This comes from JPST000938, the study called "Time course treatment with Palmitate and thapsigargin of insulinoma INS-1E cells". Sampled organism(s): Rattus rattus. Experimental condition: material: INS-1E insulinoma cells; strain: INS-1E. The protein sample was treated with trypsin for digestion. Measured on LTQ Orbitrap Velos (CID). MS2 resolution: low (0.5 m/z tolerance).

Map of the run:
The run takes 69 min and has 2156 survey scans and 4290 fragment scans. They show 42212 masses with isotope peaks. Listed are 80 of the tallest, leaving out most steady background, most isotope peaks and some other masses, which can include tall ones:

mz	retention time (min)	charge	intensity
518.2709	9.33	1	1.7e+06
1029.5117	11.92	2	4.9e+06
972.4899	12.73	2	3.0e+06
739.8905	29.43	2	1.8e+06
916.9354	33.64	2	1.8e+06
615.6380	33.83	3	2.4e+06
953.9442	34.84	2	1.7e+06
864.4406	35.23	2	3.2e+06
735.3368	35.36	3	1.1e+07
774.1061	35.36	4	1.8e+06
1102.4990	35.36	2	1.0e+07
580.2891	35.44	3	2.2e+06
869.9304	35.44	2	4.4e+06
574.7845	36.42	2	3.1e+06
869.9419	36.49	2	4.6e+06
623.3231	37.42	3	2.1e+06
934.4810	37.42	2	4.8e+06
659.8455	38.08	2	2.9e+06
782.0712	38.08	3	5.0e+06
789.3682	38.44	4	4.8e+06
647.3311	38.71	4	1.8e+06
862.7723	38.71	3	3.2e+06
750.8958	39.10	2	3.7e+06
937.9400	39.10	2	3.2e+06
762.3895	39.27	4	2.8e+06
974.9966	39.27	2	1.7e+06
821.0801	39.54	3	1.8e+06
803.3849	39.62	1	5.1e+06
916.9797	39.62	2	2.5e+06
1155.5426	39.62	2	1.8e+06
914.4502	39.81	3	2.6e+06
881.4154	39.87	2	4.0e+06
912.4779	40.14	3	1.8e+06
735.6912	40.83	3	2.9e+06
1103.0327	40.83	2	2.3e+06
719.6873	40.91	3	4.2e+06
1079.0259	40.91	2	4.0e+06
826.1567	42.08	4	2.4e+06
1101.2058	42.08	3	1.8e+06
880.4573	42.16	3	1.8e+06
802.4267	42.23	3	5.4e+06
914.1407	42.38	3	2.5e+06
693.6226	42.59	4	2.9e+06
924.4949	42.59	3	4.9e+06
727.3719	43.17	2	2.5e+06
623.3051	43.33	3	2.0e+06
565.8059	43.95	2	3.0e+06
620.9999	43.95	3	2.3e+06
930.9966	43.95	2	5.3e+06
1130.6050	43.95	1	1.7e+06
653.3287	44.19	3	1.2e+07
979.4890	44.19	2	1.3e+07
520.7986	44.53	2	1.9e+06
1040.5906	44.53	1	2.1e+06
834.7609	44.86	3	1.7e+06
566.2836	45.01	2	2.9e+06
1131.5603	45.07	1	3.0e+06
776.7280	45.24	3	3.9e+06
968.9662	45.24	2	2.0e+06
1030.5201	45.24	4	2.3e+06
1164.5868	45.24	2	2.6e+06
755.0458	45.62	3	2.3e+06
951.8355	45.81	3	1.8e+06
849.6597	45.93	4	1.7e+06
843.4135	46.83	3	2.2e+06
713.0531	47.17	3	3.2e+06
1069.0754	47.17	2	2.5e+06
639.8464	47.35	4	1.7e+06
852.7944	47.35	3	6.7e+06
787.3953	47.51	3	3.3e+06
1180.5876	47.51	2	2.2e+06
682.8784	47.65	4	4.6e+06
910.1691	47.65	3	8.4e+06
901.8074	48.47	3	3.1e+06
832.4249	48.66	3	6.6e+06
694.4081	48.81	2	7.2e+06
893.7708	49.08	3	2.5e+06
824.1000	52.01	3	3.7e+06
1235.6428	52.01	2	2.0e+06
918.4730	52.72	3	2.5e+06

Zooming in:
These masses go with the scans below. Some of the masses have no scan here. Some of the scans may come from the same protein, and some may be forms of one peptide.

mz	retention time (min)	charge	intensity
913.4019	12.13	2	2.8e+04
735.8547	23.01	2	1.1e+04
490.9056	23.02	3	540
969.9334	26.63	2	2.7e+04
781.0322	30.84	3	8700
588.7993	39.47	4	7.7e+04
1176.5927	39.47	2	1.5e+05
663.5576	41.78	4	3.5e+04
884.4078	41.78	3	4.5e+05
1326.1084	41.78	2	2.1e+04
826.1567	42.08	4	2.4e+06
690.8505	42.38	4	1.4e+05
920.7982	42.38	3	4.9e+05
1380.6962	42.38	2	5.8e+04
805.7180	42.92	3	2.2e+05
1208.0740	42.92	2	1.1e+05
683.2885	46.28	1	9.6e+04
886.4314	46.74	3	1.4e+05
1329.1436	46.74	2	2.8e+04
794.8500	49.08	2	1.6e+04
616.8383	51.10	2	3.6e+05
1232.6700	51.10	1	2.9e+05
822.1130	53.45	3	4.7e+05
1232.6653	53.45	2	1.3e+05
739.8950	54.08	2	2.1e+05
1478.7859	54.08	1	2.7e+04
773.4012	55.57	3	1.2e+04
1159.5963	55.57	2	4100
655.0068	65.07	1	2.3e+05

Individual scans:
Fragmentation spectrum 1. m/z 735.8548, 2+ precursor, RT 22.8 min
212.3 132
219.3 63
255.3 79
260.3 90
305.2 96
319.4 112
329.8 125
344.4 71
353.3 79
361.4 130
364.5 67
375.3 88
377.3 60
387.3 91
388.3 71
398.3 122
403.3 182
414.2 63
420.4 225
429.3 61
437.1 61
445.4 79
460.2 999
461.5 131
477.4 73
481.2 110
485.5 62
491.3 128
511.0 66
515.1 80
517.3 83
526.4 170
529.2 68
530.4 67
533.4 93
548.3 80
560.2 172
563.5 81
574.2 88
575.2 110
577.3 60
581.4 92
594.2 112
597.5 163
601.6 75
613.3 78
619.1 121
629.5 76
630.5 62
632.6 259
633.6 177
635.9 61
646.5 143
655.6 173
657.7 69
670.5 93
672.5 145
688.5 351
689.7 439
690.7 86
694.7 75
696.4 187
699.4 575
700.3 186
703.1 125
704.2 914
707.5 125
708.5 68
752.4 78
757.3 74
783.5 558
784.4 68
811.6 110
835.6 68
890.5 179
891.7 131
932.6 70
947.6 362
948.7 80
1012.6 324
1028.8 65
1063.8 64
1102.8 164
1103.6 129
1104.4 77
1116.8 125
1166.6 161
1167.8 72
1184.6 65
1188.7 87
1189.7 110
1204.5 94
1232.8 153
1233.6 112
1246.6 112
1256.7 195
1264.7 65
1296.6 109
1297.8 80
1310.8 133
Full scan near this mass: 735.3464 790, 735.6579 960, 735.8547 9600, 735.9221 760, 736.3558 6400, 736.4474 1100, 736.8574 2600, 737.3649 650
Matches:
#1 [iTRAQ8plex]-M[Oxidation]ESDLDVADR: 0.95
Protein: Synaptosomal-associated protein 47 (Snap47, Q6P6S0, Rattus norvegicus)
Marked peaks: 344.4 is y3-NH3, 361.4 is y3, 460.2 is y4, 563.5 is b2-H2O, 575.2 is y5, 581.4 is b2, 670.5 is y6-H2O, 688.5 is y6, 783.5 is b4, 784.4 is b4 isotope, 890.5 is y8, 891.7 is y8 isotope, 1296.6 is b9

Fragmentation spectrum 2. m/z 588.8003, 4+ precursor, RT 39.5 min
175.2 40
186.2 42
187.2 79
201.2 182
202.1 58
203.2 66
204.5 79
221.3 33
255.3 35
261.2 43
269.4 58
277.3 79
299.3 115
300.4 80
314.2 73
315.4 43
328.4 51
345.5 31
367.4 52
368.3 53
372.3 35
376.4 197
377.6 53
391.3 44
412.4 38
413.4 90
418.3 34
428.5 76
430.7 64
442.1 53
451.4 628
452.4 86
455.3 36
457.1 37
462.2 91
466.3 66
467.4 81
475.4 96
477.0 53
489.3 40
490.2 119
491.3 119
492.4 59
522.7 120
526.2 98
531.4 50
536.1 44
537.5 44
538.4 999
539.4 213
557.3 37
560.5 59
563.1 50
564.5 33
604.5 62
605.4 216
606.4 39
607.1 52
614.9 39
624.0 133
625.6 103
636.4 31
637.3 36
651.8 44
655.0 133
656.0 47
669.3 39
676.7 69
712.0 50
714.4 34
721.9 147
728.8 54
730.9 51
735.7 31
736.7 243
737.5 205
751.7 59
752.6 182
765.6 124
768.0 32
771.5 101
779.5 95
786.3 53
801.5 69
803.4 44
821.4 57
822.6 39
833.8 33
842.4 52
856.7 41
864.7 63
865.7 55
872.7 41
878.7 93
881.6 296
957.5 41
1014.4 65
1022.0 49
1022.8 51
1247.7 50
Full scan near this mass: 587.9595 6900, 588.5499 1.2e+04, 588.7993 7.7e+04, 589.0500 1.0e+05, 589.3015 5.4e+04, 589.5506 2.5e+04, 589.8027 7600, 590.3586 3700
Matches:
#1 [iTRAQ8plex]-ADNFEYSDPVDGSISK[iTRAQ8plex]: 0.99
Protein: Phosphoglucomutase-1 (Pgm1, P38652, Rattus norvegicus)
Marked peaks: 376.4 is b1, 451.4 is y1, 452.4 is y1 isotope, 538.4 is y2, 539.4 is y2 isotope, 605.4 is b3, 606.4 is b3 isotope, 624.0 is b8++, 655.0 is y10++, 721.9 is b10++, 736.7 is y11++, 752.6 is b4, 779.5 is b11++, 881.6 is b5

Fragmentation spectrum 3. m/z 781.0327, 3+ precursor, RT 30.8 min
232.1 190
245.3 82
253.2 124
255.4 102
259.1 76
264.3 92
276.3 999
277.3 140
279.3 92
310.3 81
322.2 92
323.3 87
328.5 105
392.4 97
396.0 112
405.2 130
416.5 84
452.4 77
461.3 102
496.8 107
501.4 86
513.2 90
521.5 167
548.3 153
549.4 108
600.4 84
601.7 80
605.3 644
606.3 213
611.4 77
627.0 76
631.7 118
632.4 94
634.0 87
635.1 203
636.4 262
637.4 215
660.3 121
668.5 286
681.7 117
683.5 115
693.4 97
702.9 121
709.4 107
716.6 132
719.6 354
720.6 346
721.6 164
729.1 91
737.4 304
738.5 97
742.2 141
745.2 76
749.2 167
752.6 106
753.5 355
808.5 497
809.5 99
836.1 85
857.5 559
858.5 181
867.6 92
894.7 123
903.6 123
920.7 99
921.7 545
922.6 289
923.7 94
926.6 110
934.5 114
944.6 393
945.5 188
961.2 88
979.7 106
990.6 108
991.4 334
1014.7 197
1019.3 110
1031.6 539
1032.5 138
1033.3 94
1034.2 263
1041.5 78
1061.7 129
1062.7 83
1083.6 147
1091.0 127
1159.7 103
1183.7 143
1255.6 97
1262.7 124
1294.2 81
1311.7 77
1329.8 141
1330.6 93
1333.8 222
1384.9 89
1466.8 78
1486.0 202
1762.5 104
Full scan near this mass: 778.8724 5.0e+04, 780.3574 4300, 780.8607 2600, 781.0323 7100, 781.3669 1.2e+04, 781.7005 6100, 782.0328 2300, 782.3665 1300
Matches:
#1 [iTRAQ8plex]-SEDTALSACQSSHDSLETR: 0.99
Protein: a variant or close relative of A-kinase anchor protein SPHKAP (Sphkap, P0C6C0, Rattus norvegicus)
Marked peaks: 259.1 is y2-NH3, 276.3 is y2, 392.4 is b1, 405.2 is y3, 501.4 is y4-NH3, 521.5 is b2, 605.3 is y5, 606.3 is y5 isotope, 636.4 is b3, 719.6 is b4-H2O, 737.4 is b4, 738.5 is b4 isotope, 808.5 is b5, 809.5 is b5 isotope, 857.5 is y7, 858.5 is y7 isotope, 903.6 is b6-H2O or b15-H2O++, 921.7 is b6, 922.6 is b6 isotope, 926.6 is y8-H2O, 944.6 is y8, 945.5 is y8 isotope, 990.6 is b7-H2O, 1031.6 is y9, 1032.5 is y9 isotope, 1061.7 is b8-H2O, 1062.7 is b8-H2O isotope, 1159.7 is y10, 1262.7 is y11, 1333.8 is y12, 1466.8 is b12-H2O

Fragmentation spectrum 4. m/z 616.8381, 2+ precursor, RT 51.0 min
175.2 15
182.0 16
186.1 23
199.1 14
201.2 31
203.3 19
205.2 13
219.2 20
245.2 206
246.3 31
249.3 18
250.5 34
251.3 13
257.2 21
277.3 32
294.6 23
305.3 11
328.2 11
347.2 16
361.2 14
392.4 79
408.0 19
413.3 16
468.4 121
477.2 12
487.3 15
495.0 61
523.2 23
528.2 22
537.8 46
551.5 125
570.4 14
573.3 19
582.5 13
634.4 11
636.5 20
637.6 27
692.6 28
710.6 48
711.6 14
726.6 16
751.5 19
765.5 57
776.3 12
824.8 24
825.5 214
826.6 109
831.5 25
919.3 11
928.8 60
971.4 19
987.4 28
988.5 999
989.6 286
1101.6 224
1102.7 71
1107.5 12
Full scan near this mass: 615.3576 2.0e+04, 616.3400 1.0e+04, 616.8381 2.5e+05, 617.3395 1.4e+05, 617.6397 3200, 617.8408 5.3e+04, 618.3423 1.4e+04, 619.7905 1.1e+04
Matches:
#1 [iTRAQ8plex]-YELDYIL: 0.99
Protein: Splicing factor 3B subunit 1 (Sf3b1, G3V7T6, Rattus norvegicus)
Marked peaks: 245.2 is y2, 468.4 is b1, 710.6 is b3, 711.6 is b3 isotope, 765.5 is y6, 825.5 is b4, 826.6 is b4 isotope, 988.5 is b5, 989.6 is b5 isotope, 1101.6 is b6, 1102.7 is b6 isotope

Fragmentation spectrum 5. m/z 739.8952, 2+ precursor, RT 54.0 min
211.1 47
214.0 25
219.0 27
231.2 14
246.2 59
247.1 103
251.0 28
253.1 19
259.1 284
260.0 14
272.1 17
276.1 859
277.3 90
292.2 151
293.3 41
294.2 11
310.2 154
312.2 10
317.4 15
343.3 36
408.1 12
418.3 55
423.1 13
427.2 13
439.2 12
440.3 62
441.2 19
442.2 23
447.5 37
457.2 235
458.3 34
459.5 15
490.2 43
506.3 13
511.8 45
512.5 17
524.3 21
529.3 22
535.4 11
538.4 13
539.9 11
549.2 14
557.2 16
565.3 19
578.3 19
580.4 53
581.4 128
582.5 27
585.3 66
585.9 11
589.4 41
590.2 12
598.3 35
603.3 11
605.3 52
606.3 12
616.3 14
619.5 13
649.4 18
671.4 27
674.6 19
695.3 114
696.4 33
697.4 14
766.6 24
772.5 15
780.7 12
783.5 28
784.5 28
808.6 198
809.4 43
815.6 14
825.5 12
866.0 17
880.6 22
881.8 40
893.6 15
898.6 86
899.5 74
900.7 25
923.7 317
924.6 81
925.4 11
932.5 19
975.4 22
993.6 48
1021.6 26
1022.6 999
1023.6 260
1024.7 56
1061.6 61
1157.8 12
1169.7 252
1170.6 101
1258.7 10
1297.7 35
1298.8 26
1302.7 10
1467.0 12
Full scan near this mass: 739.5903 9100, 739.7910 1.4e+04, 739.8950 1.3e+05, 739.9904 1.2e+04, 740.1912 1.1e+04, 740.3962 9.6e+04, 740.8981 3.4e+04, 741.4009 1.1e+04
Matches:
#1 [iTRAQ8plex]-LYNLDVFQY: 0.99
Protein: Glucosidase II alpha subunit (Ganab, D3ZAN3, Rattus norvegicus)
Marked peaks: 292.2 is y2-H2O, 310.2 is y2, 418.3 is b1, 440.3 is y3-NH3, 441.2 is y3-NH3 isotope, 457.2 is y3, 458.3 is y3 isotope, 581.4 is b2, 582.5 is b2 isotope, 671.4 is y5, 695.3 is b3, 696.4 is b3 isotope, 784.5 is y6, 808.6 is b4, 809.4 is b4 isotope, 898.6 is y7, 923.7 is b5, 924.6 is b5 isotope, 1022.6 is b6, 1023.6 is b6 isotope, 1061.6 is y8, 1169.7 is b7, 1170.6 is b7 isotope, 1297.7 is b8, 1298.8 is b8 isotope

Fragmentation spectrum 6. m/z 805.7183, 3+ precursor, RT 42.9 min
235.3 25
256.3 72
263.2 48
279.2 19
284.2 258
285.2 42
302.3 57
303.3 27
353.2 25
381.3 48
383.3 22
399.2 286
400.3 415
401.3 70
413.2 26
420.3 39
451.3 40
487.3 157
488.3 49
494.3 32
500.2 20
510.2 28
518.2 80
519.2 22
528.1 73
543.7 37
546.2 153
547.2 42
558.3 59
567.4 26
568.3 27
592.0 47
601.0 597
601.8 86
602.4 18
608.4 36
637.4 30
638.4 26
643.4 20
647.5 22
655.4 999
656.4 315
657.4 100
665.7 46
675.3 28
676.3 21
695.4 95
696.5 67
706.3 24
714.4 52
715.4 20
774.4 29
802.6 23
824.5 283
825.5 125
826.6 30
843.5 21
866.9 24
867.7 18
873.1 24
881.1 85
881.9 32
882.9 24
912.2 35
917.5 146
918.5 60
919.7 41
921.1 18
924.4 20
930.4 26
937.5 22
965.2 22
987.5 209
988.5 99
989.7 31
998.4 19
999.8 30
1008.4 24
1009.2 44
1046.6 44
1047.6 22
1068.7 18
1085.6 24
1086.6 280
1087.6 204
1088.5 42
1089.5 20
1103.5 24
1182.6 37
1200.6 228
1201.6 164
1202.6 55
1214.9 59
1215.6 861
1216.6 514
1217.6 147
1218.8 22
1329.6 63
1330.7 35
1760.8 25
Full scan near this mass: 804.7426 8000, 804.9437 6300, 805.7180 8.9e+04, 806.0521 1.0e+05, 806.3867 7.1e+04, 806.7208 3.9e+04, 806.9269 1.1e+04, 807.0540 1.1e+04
Matches:
#1 [iTRAQ8plex]-DFQEYVEPGEDFPASPQR: 0.99
Protein: Cytoplasmic dynein 1 light intermediate chain 1 (Dync1li1, Q9QXU8, Rattus norvegicus)
Marked peaks: 284.2 is b2++, 383.3 is y3-NH3, 400.3 is y3, 401.3 is y3 isotope, 420.3 is b1, 487.3 is y4, 488.3 is y4 isotope, 558.3 is y5, 567.4 is b2, 601.0 is y11++, 637.4 is y6-H2O, 655.4 is y6, 656.4 is y6 isotope, 695.4 is b3, 802.6 is y7, 824.5 is b4, 825.5 is b4 isotope, 881.1 is b12++, 917.5 is y8, 918.5 is y8 isotope, 965.2 is b14++, 987.5 is b5, 988.5 is b5 isotope, 1046.6 is y9, 1047.6 is y9 isotope, 1086.6 is b6, 1087.6 is b6 isotope, 1103.5 is y10, 1182.6 is y11-H2O, 1200.6 is y11, 1201.6 is y11 isotope, 1215.6 is b7, 1216.6 is b7 isotope, 1329.6 is y12, 1330.7 is y12 isotope, 1760.8 is b12

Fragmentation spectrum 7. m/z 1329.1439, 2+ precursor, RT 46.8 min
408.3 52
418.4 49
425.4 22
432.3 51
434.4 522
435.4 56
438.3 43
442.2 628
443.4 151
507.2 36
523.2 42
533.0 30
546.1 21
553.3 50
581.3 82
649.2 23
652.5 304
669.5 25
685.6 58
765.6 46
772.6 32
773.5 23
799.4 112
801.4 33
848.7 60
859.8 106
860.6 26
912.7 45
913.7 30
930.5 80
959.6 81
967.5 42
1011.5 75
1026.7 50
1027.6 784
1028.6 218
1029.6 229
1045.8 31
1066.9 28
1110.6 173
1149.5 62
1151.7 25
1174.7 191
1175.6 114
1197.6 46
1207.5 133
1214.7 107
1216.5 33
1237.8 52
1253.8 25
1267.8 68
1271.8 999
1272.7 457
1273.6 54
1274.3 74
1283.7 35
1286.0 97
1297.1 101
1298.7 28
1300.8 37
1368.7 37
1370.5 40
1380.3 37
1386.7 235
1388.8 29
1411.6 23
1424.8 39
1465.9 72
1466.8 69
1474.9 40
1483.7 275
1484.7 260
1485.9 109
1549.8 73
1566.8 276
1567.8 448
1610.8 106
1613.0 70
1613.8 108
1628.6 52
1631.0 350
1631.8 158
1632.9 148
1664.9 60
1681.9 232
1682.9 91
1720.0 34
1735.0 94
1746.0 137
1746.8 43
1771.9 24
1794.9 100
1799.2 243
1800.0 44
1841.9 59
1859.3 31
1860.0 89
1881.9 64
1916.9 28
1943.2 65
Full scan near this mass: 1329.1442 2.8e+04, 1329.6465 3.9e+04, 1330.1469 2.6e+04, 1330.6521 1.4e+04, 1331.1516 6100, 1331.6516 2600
Matches:
#1 [iTRAQ8plex]-EFAFLDM[Oxidation]PDGGQGISSQDGPLR: 0.99
Protein: Gasdermin E (Gsdme, F1MAG0, Rattus norvegicus)
Marked peaks: 425.4 is y4-NH3, 434.4 is b1, 435.4 is b1 isotope, 442.2 is y4, 443.4 is y4 isotope, 553.3 is a2, 581.3 is b2, 652.5 is b3, 685.6 is y6, 772.6 is y7, 799.4 is b4, 859.8 is y8, 860.6 is y8 isotope, 912.7 is b5, 913.7 is b5 isotope, 1027.6 is b6, 1028.6 is b6 isotope, 1029.6 is y10, 1174.7 is b7, 1175.6 is b7 isotope, 1214.7 is y12, 1271.8 is y13 or b8, 1386.7 is b9 or y14, 1465.9 is y15-H2O, 1483.7 is y15, 1484.7 is y15 isotope, 1610.8 is b12-H2O, 1613.8 is y16-NH3, 1631.0 is y16, 1631.8 is y16 isotope, 1746.0 is y17, 1799.2 is b14, 1800.0 is b14 isotope, 1841.9 is y18-NH3

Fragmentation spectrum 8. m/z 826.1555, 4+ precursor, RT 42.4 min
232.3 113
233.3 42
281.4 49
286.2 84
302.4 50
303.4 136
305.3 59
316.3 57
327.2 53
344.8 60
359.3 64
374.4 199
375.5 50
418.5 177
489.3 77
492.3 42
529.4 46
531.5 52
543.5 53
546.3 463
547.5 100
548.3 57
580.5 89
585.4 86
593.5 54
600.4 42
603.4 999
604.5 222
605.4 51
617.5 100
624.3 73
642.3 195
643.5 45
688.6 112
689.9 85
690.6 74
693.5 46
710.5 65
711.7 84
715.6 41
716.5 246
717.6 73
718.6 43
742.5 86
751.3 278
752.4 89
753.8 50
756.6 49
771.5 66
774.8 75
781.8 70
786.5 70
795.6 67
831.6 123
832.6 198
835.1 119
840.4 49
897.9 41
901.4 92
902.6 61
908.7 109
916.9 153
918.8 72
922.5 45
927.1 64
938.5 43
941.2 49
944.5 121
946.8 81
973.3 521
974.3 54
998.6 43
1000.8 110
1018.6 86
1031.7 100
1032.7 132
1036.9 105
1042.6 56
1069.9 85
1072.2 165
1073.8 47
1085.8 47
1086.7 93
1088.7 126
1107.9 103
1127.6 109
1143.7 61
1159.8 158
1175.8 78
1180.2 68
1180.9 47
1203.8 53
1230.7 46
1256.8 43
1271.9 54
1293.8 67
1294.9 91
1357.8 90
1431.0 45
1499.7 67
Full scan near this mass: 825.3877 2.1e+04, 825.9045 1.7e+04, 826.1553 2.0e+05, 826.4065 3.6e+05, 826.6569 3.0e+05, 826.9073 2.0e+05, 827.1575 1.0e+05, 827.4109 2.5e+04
Matches:
#1 [iTRAQ8plex]-LQAALDNEAGGRPAM[Oxidation]EPGN[Deamidated]GSLDLGGDAAGR: 0.80
#2 [iTRAQ8plex]-LQAALDNEAGGRP[Oxidation]AMEPGN[Deamidated]GSLDLGGDAAGR: 0.05
#3 [iTRAQ8plex]-LQAALDNEAGGRPAMEP[Oxidation]GN[Deamidated]GSLDLGGDAAGR: 0.05
Protein: Heterogeneous nuclear ribonucleoprotein U (Hnrnpu, Q6IMY8, Rattus norvegicus)
Marked peaks (top candidate): 232.3 is y2, 286.2 is y3-NH3, 303.4 is y3, 374.4 is y4, 375.5 is y4 isotope, 418.5 is b1, 489.3 is y5, 546.3 is y6, 547.5 is y6 isotope, 580.5 is b8++, 585.4 is y7-H2O, 603.4 is y7, 604.5 is y7 isotope, 617.5 is b3, 688.6 is b4, 716.5 is y8, 717.6 is y8 isotope, 751.3 is b12++, 831.6 is y9, 835.1 is b14++, 908.7 is b15++, 916.9 is b6, 944.5 is y10, 973.3 is b16++, 1031.7 is y11, 1036.9 is y22++, 1072.2 is y23++, 1088.7 is y12, 1107.9 is b19++, 1159.8 is b8, 1203.8 is y13, 1230.7 is b9, 1293.8 is b23++, 1357.8 is y15

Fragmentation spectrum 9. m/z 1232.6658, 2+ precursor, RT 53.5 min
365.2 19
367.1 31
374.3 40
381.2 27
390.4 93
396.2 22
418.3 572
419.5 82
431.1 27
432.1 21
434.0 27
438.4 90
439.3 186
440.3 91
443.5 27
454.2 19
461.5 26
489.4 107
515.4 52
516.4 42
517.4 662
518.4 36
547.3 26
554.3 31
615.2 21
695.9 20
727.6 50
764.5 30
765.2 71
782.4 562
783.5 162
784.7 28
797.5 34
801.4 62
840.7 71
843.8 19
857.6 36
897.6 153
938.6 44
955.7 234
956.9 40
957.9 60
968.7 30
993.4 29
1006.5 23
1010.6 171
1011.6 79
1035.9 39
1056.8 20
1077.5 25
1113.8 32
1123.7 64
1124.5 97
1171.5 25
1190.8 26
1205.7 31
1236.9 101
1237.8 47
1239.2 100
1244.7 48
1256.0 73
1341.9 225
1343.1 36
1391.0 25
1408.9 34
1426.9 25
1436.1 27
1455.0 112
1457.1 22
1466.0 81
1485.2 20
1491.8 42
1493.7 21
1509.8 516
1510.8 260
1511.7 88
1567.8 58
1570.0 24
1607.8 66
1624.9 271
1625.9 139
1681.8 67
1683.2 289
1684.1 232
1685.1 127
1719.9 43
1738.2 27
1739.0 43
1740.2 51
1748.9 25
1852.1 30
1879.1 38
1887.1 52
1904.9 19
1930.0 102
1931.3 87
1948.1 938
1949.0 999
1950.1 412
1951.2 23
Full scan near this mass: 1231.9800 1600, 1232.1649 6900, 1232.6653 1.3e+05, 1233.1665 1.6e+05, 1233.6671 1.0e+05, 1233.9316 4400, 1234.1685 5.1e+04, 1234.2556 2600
Matches:
#1 [iTRAQ8plex]-LVPLLDTGDIIIDGGNSEYR: 0.99
Protein: 6-phosphogluconate dehydrogenase, decarboxylating (Pgd, P85968, Rattus norvegicus)
Marked peaks: 390.4 is a1, 418.3 is b1, 419.5 is b1 isotope, 489.4 is a2, 517.4 is b2, 518.4 is b2 isotope, 554.3 is y4, 727.6 is b4, 764.5 is y7-H2O, 782.4 is y7, 783.5 is y7 isotope, 840.7 is b5, 897.6 is y8, 955.7 is b6, 993.4 is y9-NH3, 1010.6 is y9, 1011.6 is y9 isotope, 1056.8 is b7, 1113.8 is b8, 1123.7 is y10, 1236.9 is y11, 1237.8 is y11 isotope, 1341.9 is b10, 1408.9 is y13, 1426.9 is a11, 1455.0 is b11, 1491.8 is y14-H2O, 1509.8 is y14, 1510.8 is y14 isotope, 1607.8 is y15-NH3, 1624.9 is y15, 1625.9 is y15 isotope, 1683.2 is b13, 1684.1 is b13 isotope, 1719.9 is y16-H2O, 1740.2 is b14, 1930.0 is y18-H2O, 1948.1 is y18, 1949.0 is y18 isotope

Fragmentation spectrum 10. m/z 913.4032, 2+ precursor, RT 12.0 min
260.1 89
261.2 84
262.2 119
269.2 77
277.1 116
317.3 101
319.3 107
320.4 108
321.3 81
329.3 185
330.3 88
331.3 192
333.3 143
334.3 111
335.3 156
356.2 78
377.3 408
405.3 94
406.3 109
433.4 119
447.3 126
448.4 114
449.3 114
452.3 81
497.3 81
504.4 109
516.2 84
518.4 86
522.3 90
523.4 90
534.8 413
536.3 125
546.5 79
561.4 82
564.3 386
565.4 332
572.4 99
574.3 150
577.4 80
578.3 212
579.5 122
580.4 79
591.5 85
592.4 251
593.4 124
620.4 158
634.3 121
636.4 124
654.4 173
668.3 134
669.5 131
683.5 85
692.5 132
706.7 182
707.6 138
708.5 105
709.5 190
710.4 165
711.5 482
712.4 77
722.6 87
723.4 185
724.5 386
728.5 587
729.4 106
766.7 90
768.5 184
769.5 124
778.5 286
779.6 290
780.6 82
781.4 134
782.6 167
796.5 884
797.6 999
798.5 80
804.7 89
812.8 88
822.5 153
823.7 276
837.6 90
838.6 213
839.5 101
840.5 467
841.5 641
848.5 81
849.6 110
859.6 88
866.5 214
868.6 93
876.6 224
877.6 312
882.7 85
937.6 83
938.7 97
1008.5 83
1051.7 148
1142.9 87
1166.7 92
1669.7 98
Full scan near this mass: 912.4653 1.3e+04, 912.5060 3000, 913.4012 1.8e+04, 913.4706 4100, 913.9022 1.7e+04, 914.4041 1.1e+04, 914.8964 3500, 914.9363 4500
Matches: none found

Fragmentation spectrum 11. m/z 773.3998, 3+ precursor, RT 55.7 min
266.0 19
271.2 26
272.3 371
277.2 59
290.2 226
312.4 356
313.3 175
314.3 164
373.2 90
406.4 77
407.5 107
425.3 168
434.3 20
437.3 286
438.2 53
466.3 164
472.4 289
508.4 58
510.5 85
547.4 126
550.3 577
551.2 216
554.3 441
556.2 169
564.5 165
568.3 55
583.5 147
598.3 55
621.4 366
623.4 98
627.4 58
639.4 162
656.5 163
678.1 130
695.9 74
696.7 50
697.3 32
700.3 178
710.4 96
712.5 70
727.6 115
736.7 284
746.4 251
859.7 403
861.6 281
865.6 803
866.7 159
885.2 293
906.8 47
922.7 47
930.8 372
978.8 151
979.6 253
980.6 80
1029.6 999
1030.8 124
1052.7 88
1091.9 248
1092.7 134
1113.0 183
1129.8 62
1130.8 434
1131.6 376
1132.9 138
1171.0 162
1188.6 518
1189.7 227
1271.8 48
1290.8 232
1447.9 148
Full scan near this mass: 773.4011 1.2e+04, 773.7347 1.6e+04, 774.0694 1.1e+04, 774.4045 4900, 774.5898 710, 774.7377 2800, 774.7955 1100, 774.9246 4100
Matches:
#1 [iTRAQ8plex]-DYIYAVTPLLEDALM[Oxidation]DR: 0.99
Protein: Splicing factor 3B subunit 1 (Sf3b1, G3V7T6, Rattus norvegicus)
Marked peaks: 272.3 is y2-H2O, 290.2 is y2, 437.3 is y3, 438.2 is y3 isotope, 550.3 is y4, 551.2 is y4 isotope, 583.5 is b2, 621.4 is y5, 727.6 is b10++, 736.7 is y6, 859.7 is b4, 865.6 is y7, 866.7 is y7 isotope, 885.2 is b13++, 930.8 is b5, 978.8 is y8, 1029.6 is b6, 1030.8 is b6 isotope, 1091.9 is y9, 1130.8 is b7, 1131.6 is b7 isotope, 1188.6 is y10, 1189.7 is y10 isotope, 1271.8 is y11-H2O

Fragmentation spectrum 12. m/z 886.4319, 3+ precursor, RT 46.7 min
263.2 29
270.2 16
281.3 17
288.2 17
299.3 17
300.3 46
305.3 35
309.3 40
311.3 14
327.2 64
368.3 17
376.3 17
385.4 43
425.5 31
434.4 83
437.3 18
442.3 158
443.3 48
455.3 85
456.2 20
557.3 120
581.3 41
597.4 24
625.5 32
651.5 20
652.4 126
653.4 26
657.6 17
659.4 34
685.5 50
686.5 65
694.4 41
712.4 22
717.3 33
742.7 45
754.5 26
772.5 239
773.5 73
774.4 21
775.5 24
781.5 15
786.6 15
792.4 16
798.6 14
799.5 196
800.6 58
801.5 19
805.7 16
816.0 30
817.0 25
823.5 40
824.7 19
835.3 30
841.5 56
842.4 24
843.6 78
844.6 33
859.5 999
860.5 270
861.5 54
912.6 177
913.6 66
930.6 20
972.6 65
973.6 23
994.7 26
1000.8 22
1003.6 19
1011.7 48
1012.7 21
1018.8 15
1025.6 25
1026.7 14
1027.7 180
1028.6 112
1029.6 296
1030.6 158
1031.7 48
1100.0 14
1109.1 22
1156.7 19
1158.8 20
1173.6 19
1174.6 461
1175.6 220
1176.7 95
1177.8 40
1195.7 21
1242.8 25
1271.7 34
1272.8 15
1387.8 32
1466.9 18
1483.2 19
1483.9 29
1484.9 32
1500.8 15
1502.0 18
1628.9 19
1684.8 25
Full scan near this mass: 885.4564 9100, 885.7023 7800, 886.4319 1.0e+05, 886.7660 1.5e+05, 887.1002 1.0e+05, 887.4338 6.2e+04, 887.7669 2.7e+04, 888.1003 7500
The same neutral mass as scan 7, at another charge and at about the same time. The peaks in common include that scan's b6, b7, y4, y6, y7, y8, y10 and y15.
Matches:
#1 [iTRAQ8plex]-EFAFLDM[Oxidation]PDGGQGISSQDGPLR: 0.99
Protein: Gasdermin E (Gsdme, F1MAG0, Rattus norvegicus)
Marked peaks: 385.4 is y3, 434.4 is b1, 442.3 is y4, 443.3 is y4 isotope, 557.3 is y5, 581.3 is b2, 652.4 is b3, 653.4 is b3 isotope, 685.5 is y6, 754.5 is y7-H2O, 772.5 is y7, 773.5 is y7 isotope, 799.5 is b4, 800.6 is b4 isotope, 816.0 is y16++, 841.5 is y8-H2O, 842.4 is y8-H2O isotope, 843.6 is b13++, 859.5 is y8, 860.5 is y8 isotope, 912.6 is b5, 913.6 is b5 isotope, 972.6 is y9, 973.6 is y9 isotope, 1027.7 is b6, 1028.6 is b6 isotope, 1029.6 is y10, 1030.6 is y10 isotope, 1174.6 is b7, 1175.6 is b7 isotope, 1483.9 is y15, 1484.9 is y15 isotope, 1500.8 is b11, 1628.9 is b12

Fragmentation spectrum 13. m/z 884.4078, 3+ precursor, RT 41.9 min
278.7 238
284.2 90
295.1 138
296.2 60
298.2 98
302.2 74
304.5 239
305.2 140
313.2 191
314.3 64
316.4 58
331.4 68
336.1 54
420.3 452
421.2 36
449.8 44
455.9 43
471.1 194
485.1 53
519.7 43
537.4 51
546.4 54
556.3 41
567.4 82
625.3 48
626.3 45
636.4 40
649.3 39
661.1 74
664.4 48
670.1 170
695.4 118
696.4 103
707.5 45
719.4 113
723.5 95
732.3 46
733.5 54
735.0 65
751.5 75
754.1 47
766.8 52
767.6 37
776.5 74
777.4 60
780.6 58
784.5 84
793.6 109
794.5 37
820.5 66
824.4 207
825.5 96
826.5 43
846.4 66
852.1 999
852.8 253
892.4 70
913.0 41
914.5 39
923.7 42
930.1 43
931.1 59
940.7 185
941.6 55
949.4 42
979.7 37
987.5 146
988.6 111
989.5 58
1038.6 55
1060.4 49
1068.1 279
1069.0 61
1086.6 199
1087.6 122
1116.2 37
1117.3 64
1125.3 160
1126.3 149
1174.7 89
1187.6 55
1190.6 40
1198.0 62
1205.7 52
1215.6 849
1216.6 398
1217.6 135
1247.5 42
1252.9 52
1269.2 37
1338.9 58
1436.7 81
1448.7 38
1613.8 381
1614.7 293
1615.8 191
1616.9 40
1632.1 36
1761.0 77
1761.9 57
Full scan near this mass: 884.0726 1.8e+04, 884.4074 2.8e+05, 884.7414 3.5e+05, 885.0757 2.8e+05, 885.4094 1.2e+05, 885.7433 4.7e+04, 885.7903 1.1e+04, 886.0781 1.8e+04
Against scan 6, this peptide measures about 236.07 Da heavier. Shared peaks include that scan's b2, b2++, b3, b4, b5, b6, b7 and b12. Shifted by that mass: scan 6's y4 to 723.5 (y5 here), y7 to 1038.6 (y8 here), y11 to 1436.7 (y12 here).
Matches:
#1 [iTRAQ8plex]-DFQEYVEPGEDFPAS[Phospho]PQRR: 0.98
Protein: Cytoplasmic dynein 1 light intermediate chain 1 (Dync1li1, Q9QXU8, Rattus norvegicus)
Marked peaks: 278.7 is y4++, 284.2 is b2++, 313.2 is y2-H2O or y5-H3PO4++, 331.4 is y2, 420.3 is b1, 421.2 is b1 isotope, 556.3 is y4, 567.4 is b2, 670.1 is y12-H3PO4++ or y11++, 695.4 is b3, 723.5 is y5, 793.6 is y7-H3PO4, 824.4 is b4, 825.5 is b4 isotope, 852.1 is parent-H3PO4+++, 914.5 is y15++, 987.5 is b5, 988.6 is b5 isotope, 1038.6 is y8, 1086.6 is b6, 1087.6 is b6 isotope, 1187.6 is a7, 1215.6 is b7, 1216.6 is b7 isotope, 1436.7 is y12, 1613.8 is b11, 1614.7 is b11 isotope, 1761.0 is b12, 1761.9 is b12 isotope

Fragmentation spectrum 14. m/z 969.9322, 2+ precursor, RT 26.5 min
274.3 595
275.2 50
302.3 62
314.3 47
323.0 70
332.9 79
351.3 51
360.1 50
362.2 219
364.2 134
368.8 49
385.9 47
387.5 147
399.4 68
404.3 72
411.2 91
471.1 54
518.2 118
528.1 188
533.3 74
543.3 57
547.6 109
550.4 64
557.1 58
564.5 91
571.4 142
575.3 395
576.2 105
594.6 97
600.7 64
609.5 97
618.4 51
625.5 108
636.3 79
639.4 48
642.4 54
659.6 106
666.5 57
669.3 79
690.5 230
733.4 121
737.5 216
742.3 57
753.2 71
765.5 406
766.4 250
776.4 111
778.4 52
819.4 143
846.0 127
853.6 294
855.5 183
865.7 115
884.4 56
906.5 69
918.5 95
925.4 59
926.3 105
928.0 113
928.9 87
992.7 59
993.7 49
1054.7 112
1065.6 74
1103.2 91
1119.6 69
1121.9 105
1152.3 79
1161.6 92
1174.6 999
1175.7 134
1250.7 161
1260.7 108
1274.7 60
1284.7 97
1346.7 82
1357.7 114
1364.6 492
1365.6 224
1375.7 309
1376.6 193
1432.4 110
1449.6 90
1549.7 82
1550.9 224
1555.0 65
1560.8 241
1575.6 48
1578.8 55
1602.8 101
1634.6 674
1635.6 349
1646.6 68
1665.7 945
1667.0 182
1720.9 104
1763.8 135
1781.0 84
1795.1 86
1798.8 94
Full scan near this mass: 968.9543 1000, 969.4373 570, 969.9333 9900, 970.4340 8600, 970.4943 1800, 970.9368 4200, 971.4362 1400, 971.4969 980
Matches:
#1 [iTRAQ8plex]-GQGW[Dioxidation]PEEEDGEDVR: 0.90
Protein: Myosin light chain kinase, smooth muscle (Mylk, D3ZFU9, Rattus norvegicus)
Marked peaks: 274.3 is y2, 362.2 is b1, 518.2 is y4, 575.3 is y5, 576.2 is y5 isotope, 737.5 is a4, 765.5 is b4, 766.4 is b4 isotope, 819.4 is y7, 1174.6 is y10, 1175.7 is y10 isotope, 1346.7 is b9-H2O, 1364.6 is b9, 1365.6 is b9 isotope, 1449.6 is y12, 1560.8 is y13-NH3, 1665.7 is b12

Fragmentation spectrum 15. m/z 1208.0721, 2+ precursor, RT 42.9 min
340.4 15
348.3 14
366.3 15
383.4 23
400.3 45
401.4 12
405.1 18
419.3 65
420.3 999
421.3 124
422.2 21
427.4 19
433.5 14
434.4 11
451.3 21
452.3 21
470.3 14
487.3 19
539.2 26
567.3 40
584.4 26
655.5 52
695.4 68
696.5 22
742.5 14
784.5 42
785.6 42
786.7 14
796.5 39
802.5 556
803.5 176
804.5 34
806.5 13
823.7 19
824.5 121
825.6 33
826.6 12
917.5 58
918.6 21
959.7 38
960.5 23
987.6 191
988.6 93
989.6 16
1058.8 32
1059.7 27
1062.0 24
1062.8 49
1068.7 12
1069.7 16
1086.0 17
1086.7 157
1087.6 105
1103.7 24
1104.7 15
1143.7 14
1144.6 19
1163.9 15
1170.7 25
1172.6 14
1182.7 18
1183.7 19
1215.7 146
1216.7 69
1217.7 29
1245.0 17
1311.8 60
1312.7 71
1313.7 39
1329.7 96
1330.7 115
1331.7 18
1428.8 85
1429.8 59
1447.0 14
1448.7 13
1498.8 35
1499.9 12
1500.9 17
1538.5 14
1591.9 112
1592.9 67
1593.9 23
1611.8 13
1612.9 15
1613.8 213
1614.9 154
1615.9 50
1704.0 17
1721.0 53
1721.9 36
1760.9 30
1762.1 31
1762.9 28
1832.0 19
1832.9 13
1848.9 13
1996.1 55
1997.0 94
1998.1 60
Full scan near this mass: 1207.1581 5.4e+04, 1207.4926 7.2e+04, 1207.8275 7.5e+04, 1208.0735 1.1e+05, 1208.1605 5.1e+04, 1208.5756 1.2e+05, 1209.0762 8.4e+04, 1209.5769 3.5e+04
The same neutral mass as scan 6, in a different charge state and at about the same time. The peaks in common include that scan's b12, y3, y4, y6, y7, y8, y10 and y12.
Matches:
#1 [iTRAQ8plex]-DFQEYVEPGEDFPASPQR: 0.99
Protein: Cytoplasmic dynein 1 light intermediate chain 1 (Dync1li1, Q9QXU8, Rattus norvegicus)
Marked peaks: 383.4 is y3-NH3, 400.3 is y3, 401.4 is y3 isotope, 420.3 is b1, 421.3 is b1 isotope, 487.3 is y4, 567.3 is b2, 655.5 is y6, 695.4 is b3, 696.5 is b3 isotope, 784.5 is y7-H2O, 785.6 is y7-NH3, 786.7 is y7-NH3 isotope, 802.5 is y7, 803.5 is y7 isotope, 824.5 is b4, 825.6 is b4 isotope, 917.5 is y8, 918.6 is y8 isotope, 959.7 is a5, 987.6 is b5, 988.6 is b5 isotope, 1058.8 is a6, 1086.7 is b6, 1087.6 is b6 isotope, 1103.7 is y10, 1104.7 is y10 isotope, 1215.7 is b7, 1216.7 is b7 isotope, 1311.8 is y12-H2O, 1329.7 is y12, 1428.8 is y13, 1429.8 is y13 isotope, 1498.8 is b10, 1499.9 is b10 isotope, 1591.9 is y14, 1592.9 is y14 isotope, 1613.8 is b11, 1614.9 is b11 isotope, 1721.0 is y15, 1721.9 is y15 isotope, 1760.9 is b12, 1762.1 is b12 isotope, 1996.1 is y17

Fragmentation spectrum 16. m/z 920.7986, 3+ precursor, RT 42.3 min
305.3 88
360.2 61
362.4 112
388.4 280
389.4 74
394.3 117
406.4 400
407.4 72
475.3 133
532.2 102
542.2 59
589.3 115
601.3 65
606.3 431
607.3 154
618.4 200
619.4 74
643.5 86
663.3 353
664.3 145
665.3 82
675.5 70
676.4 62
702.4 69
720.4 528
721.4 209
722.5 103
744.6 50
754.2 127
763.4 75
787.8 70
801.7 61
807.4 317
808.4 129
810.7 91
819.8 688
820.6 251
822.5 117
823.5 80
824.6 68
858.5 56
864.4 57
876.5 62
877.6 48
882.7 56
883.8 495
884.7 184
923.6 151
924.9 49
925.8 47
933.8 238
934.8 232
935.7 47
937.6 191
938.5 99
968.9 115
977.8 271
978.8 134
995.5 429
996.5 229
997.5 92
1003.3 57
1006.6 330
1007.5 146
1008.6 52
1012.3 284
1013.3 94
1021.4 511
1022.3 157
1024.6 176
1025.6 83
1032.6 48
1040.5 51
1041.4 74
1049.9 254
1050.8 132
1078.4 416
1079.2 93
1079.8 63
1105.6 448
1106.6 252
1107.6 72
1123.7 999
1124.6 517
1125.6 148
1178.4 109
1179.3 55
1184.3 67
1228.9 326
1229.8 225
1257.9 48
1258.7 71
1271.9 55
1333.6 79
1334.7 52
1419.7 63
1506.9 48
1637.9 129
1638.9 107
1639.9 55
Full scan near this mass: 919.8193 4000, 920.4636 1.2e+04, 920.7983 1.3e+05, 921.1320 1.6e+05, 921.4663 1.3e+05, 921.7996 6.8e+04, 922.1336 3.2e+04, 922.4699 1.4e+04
Matches:
#1 [iTRAQ8plex]-TPDGFDSVPLK[iTRAQ8plex]TSSGGPDM[Oxidation]DL: 0.99
Protein: Endosome/lysosome-associated apoptosis and autophagy regulator 1 (Elapor1, B2RYC5, Rattus norvegicus)
Marked peaks: 394.3 is y3, 406.4 is b1, 407.4 is b1 isotope, 475.3 is a2, 606.3 is y5, 607.3 is y5 isotope, 618.4 is b3, 619.4 is b3 isotope, 663.3 is y6, 664.3 is y6 isotope, 675.5 is b4, 702.4 is y7-H2O, 720.4 is y7, 721.4 is y7 isotope, 807.4 is y8, 808.4 is y8 isotope, 810.7 is y13-H2O++, 819.8 is y13++, 822.5 is b5, 823.5 is b5 isotope, 876.5 is y9-H2O, 883.8 is b11++, 937.6 is b6, 938.5 is b6 isotope, 977.8 is b13++, 995.5 is y10, 996.5 is y10 isotope, 1006.6 is b7-H2O, 1007.5 is b7-H2O isotope, 1012.3 is b14-H2O++, 1021.4 is b14++, 1024.6 is b7, 1025.6 is b7 isotope, 1049.9 is b15++, 1078.4 is b16++, 1105.6 is b8-H2O, 1106.6 is b8-H2O isotope, 1123.7 is b8, 1124.6 is b8 isotope, 1178.4 is y20++, 1184.3 is b18++, 1257.9 is b19++, 1333.6 is b10, 1334.7 is b10 isotope, 1637.9 is y13, 1638.9 is y13 isotope

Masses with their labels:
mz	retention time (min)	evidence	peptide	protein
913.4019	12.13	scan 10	unassigned	-
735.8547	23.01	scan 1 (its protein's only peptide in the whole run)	[iTRAQ8plex]-M[Oxidation]ESDLDVADR	Snap47 (rests on one peptide)
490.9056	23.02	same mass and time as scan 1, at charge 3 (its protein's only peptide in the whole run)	[iTRAQ8plex]-M[Oxidation]ESDLDVADR	Snap47 (rests on one peptide)
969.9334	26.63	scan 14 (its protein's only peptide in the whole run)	[iTRAQ8plex]-GQGW[Dioxidation]PEEEDGEDVR	Mylk (rests on one peptide)
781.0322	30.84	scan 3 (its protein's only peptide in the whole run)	[iTRAQ8plex]-SEDTALSACQSSHDSLETR	a variant or close relative of Sphkap (rests on one peptide)
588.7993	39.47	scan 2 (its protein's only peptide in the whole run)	[iTRAQ8plex]-ADNFEYSDPVDGSISK[iTRAQ8plex]	Pgm1 (rests on one peptide)
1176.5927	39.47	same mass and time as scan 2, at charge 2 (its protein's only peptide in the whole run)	[iTRAQ8plex]-ADNFEYSDPVDGSISK[iTRAQ8plex]	Pgm1 (rests on one peptide)
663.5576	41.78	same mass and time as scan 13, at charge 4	[iTRAQ8plex]-DFQEYVEPGEDFPAS[Phospho]PQRR	Dync1li1
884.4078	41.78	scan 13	[iTRAQ8plex]-DFQEYVEPGEDFPAS[Phospho]PQRR	Dync1li1
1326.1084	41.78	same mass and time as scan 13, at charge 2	[iTRAQ8plex]-DFQEYVEPGEDFPAS[Phospho]PQRR	Dync1li1
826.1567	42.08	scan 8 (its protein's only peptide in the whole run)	[iTRAQ8plex]-LQAALDNEAGGRPAM[Oxidation]EPGN[Deamidated]GSLDLGGDAAGR (site uncertain)	Hnrnpu (rests on one peptide)
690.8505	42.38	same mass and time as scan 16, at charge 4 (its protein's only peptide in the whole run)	[iTRAQ8plex]-TPDGFDSVPLK[iTRAQ8plex]TSSGGPDM[Oxidation]DL	Elapor1 (rests on one peptide)
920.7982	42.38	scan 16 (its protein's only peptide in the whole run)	[iTRAQ8plex]-TPDGFDSVPLK[iTRAQ8plex]TSSGGPDM[Oxidation]DL	Elapor1 (rests on one peptide)
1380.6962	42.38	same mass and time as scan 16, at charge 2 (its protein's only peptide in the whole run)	[iTRAQ8plex]-TPDGFDSVPLK[iTRAQ8plex]TSSGGPDM[Oxidation]DL	Elapor1 (rests on one peptide)
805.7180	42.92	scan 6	[iTRAQ8plex]-DFQEYVEPGEDFPASPQR	Dync1li1
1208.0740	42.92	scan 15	[iTRAQ8plex]-DFQEYVEPGEDFPASPQR	Dync1li1
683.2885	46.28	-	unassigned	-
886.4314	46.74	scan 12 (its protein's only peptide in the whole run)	[iTRAQ8plex]-EFAFLDM[Oxidation]PDGGQGISSQDGPLR	Gsdme (rests on one peptide)
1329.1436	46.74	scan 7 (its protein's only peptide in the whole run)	[iTRAQ8plex]-EFAFLDM[Oxidation]PDGGQGISSQDGPLR	Gsdme (rests on one peptide)
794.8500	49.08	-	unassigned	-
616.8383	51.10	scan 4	[iTRAQ8plex]-YELDYIL	Sf3b1
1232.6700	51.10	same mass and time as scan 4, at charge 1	[iTRAQ8plex]-YELDYIL	Sf3b1
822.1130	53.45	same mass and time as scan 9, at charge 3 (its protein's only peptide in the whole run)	[iTRAQ8plex]-LVPLLDTGDIIIDGGNSEYR	Pgd (rests on one peptide)
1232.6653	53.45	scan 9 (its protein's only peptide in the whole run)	[iTRAQ8plex]-LVPLLDTGDIIIDGGNSEYR	Pgd (rests on one peptide)
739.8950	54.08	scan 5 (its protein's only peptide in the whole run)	[iTRAQ8plex]-LYNLDVFQY	Ganab (rests on one peptide)
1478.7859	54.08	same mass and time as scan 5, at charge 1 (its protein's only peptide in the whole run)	[iTRAQ8plex]-LYNLDVFQY	Ganab (rests on one peptide)
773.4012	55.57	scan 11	[iTRAQ8plex]-DYIYAVTPLLEDALM[Oxidation]DR	Sf3b1
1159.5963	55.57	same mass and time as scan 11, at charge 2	[iTRAQ8plex]-DYIYAVTPLLEDALM[Oxidation]DR	Sf3b1
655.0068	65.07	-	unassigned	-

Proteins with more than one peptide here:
- Scans 4 and 11: 2 peptides of Splicing factor 3B subunit 1 (Sf3b1, G3V7T6, Rattus norvegicus). These scans cover residues 1164-1180 and 1298-1304 of its 1304 residues.
- Scans 6, 13 and 15: 2 peptides of Cytoplasmic dynein 1 light intermediate chain 1 (Dync1li1, Q9QXU8, Rattus norvegicus). These scans cover residues 193-211 of its 523 residues.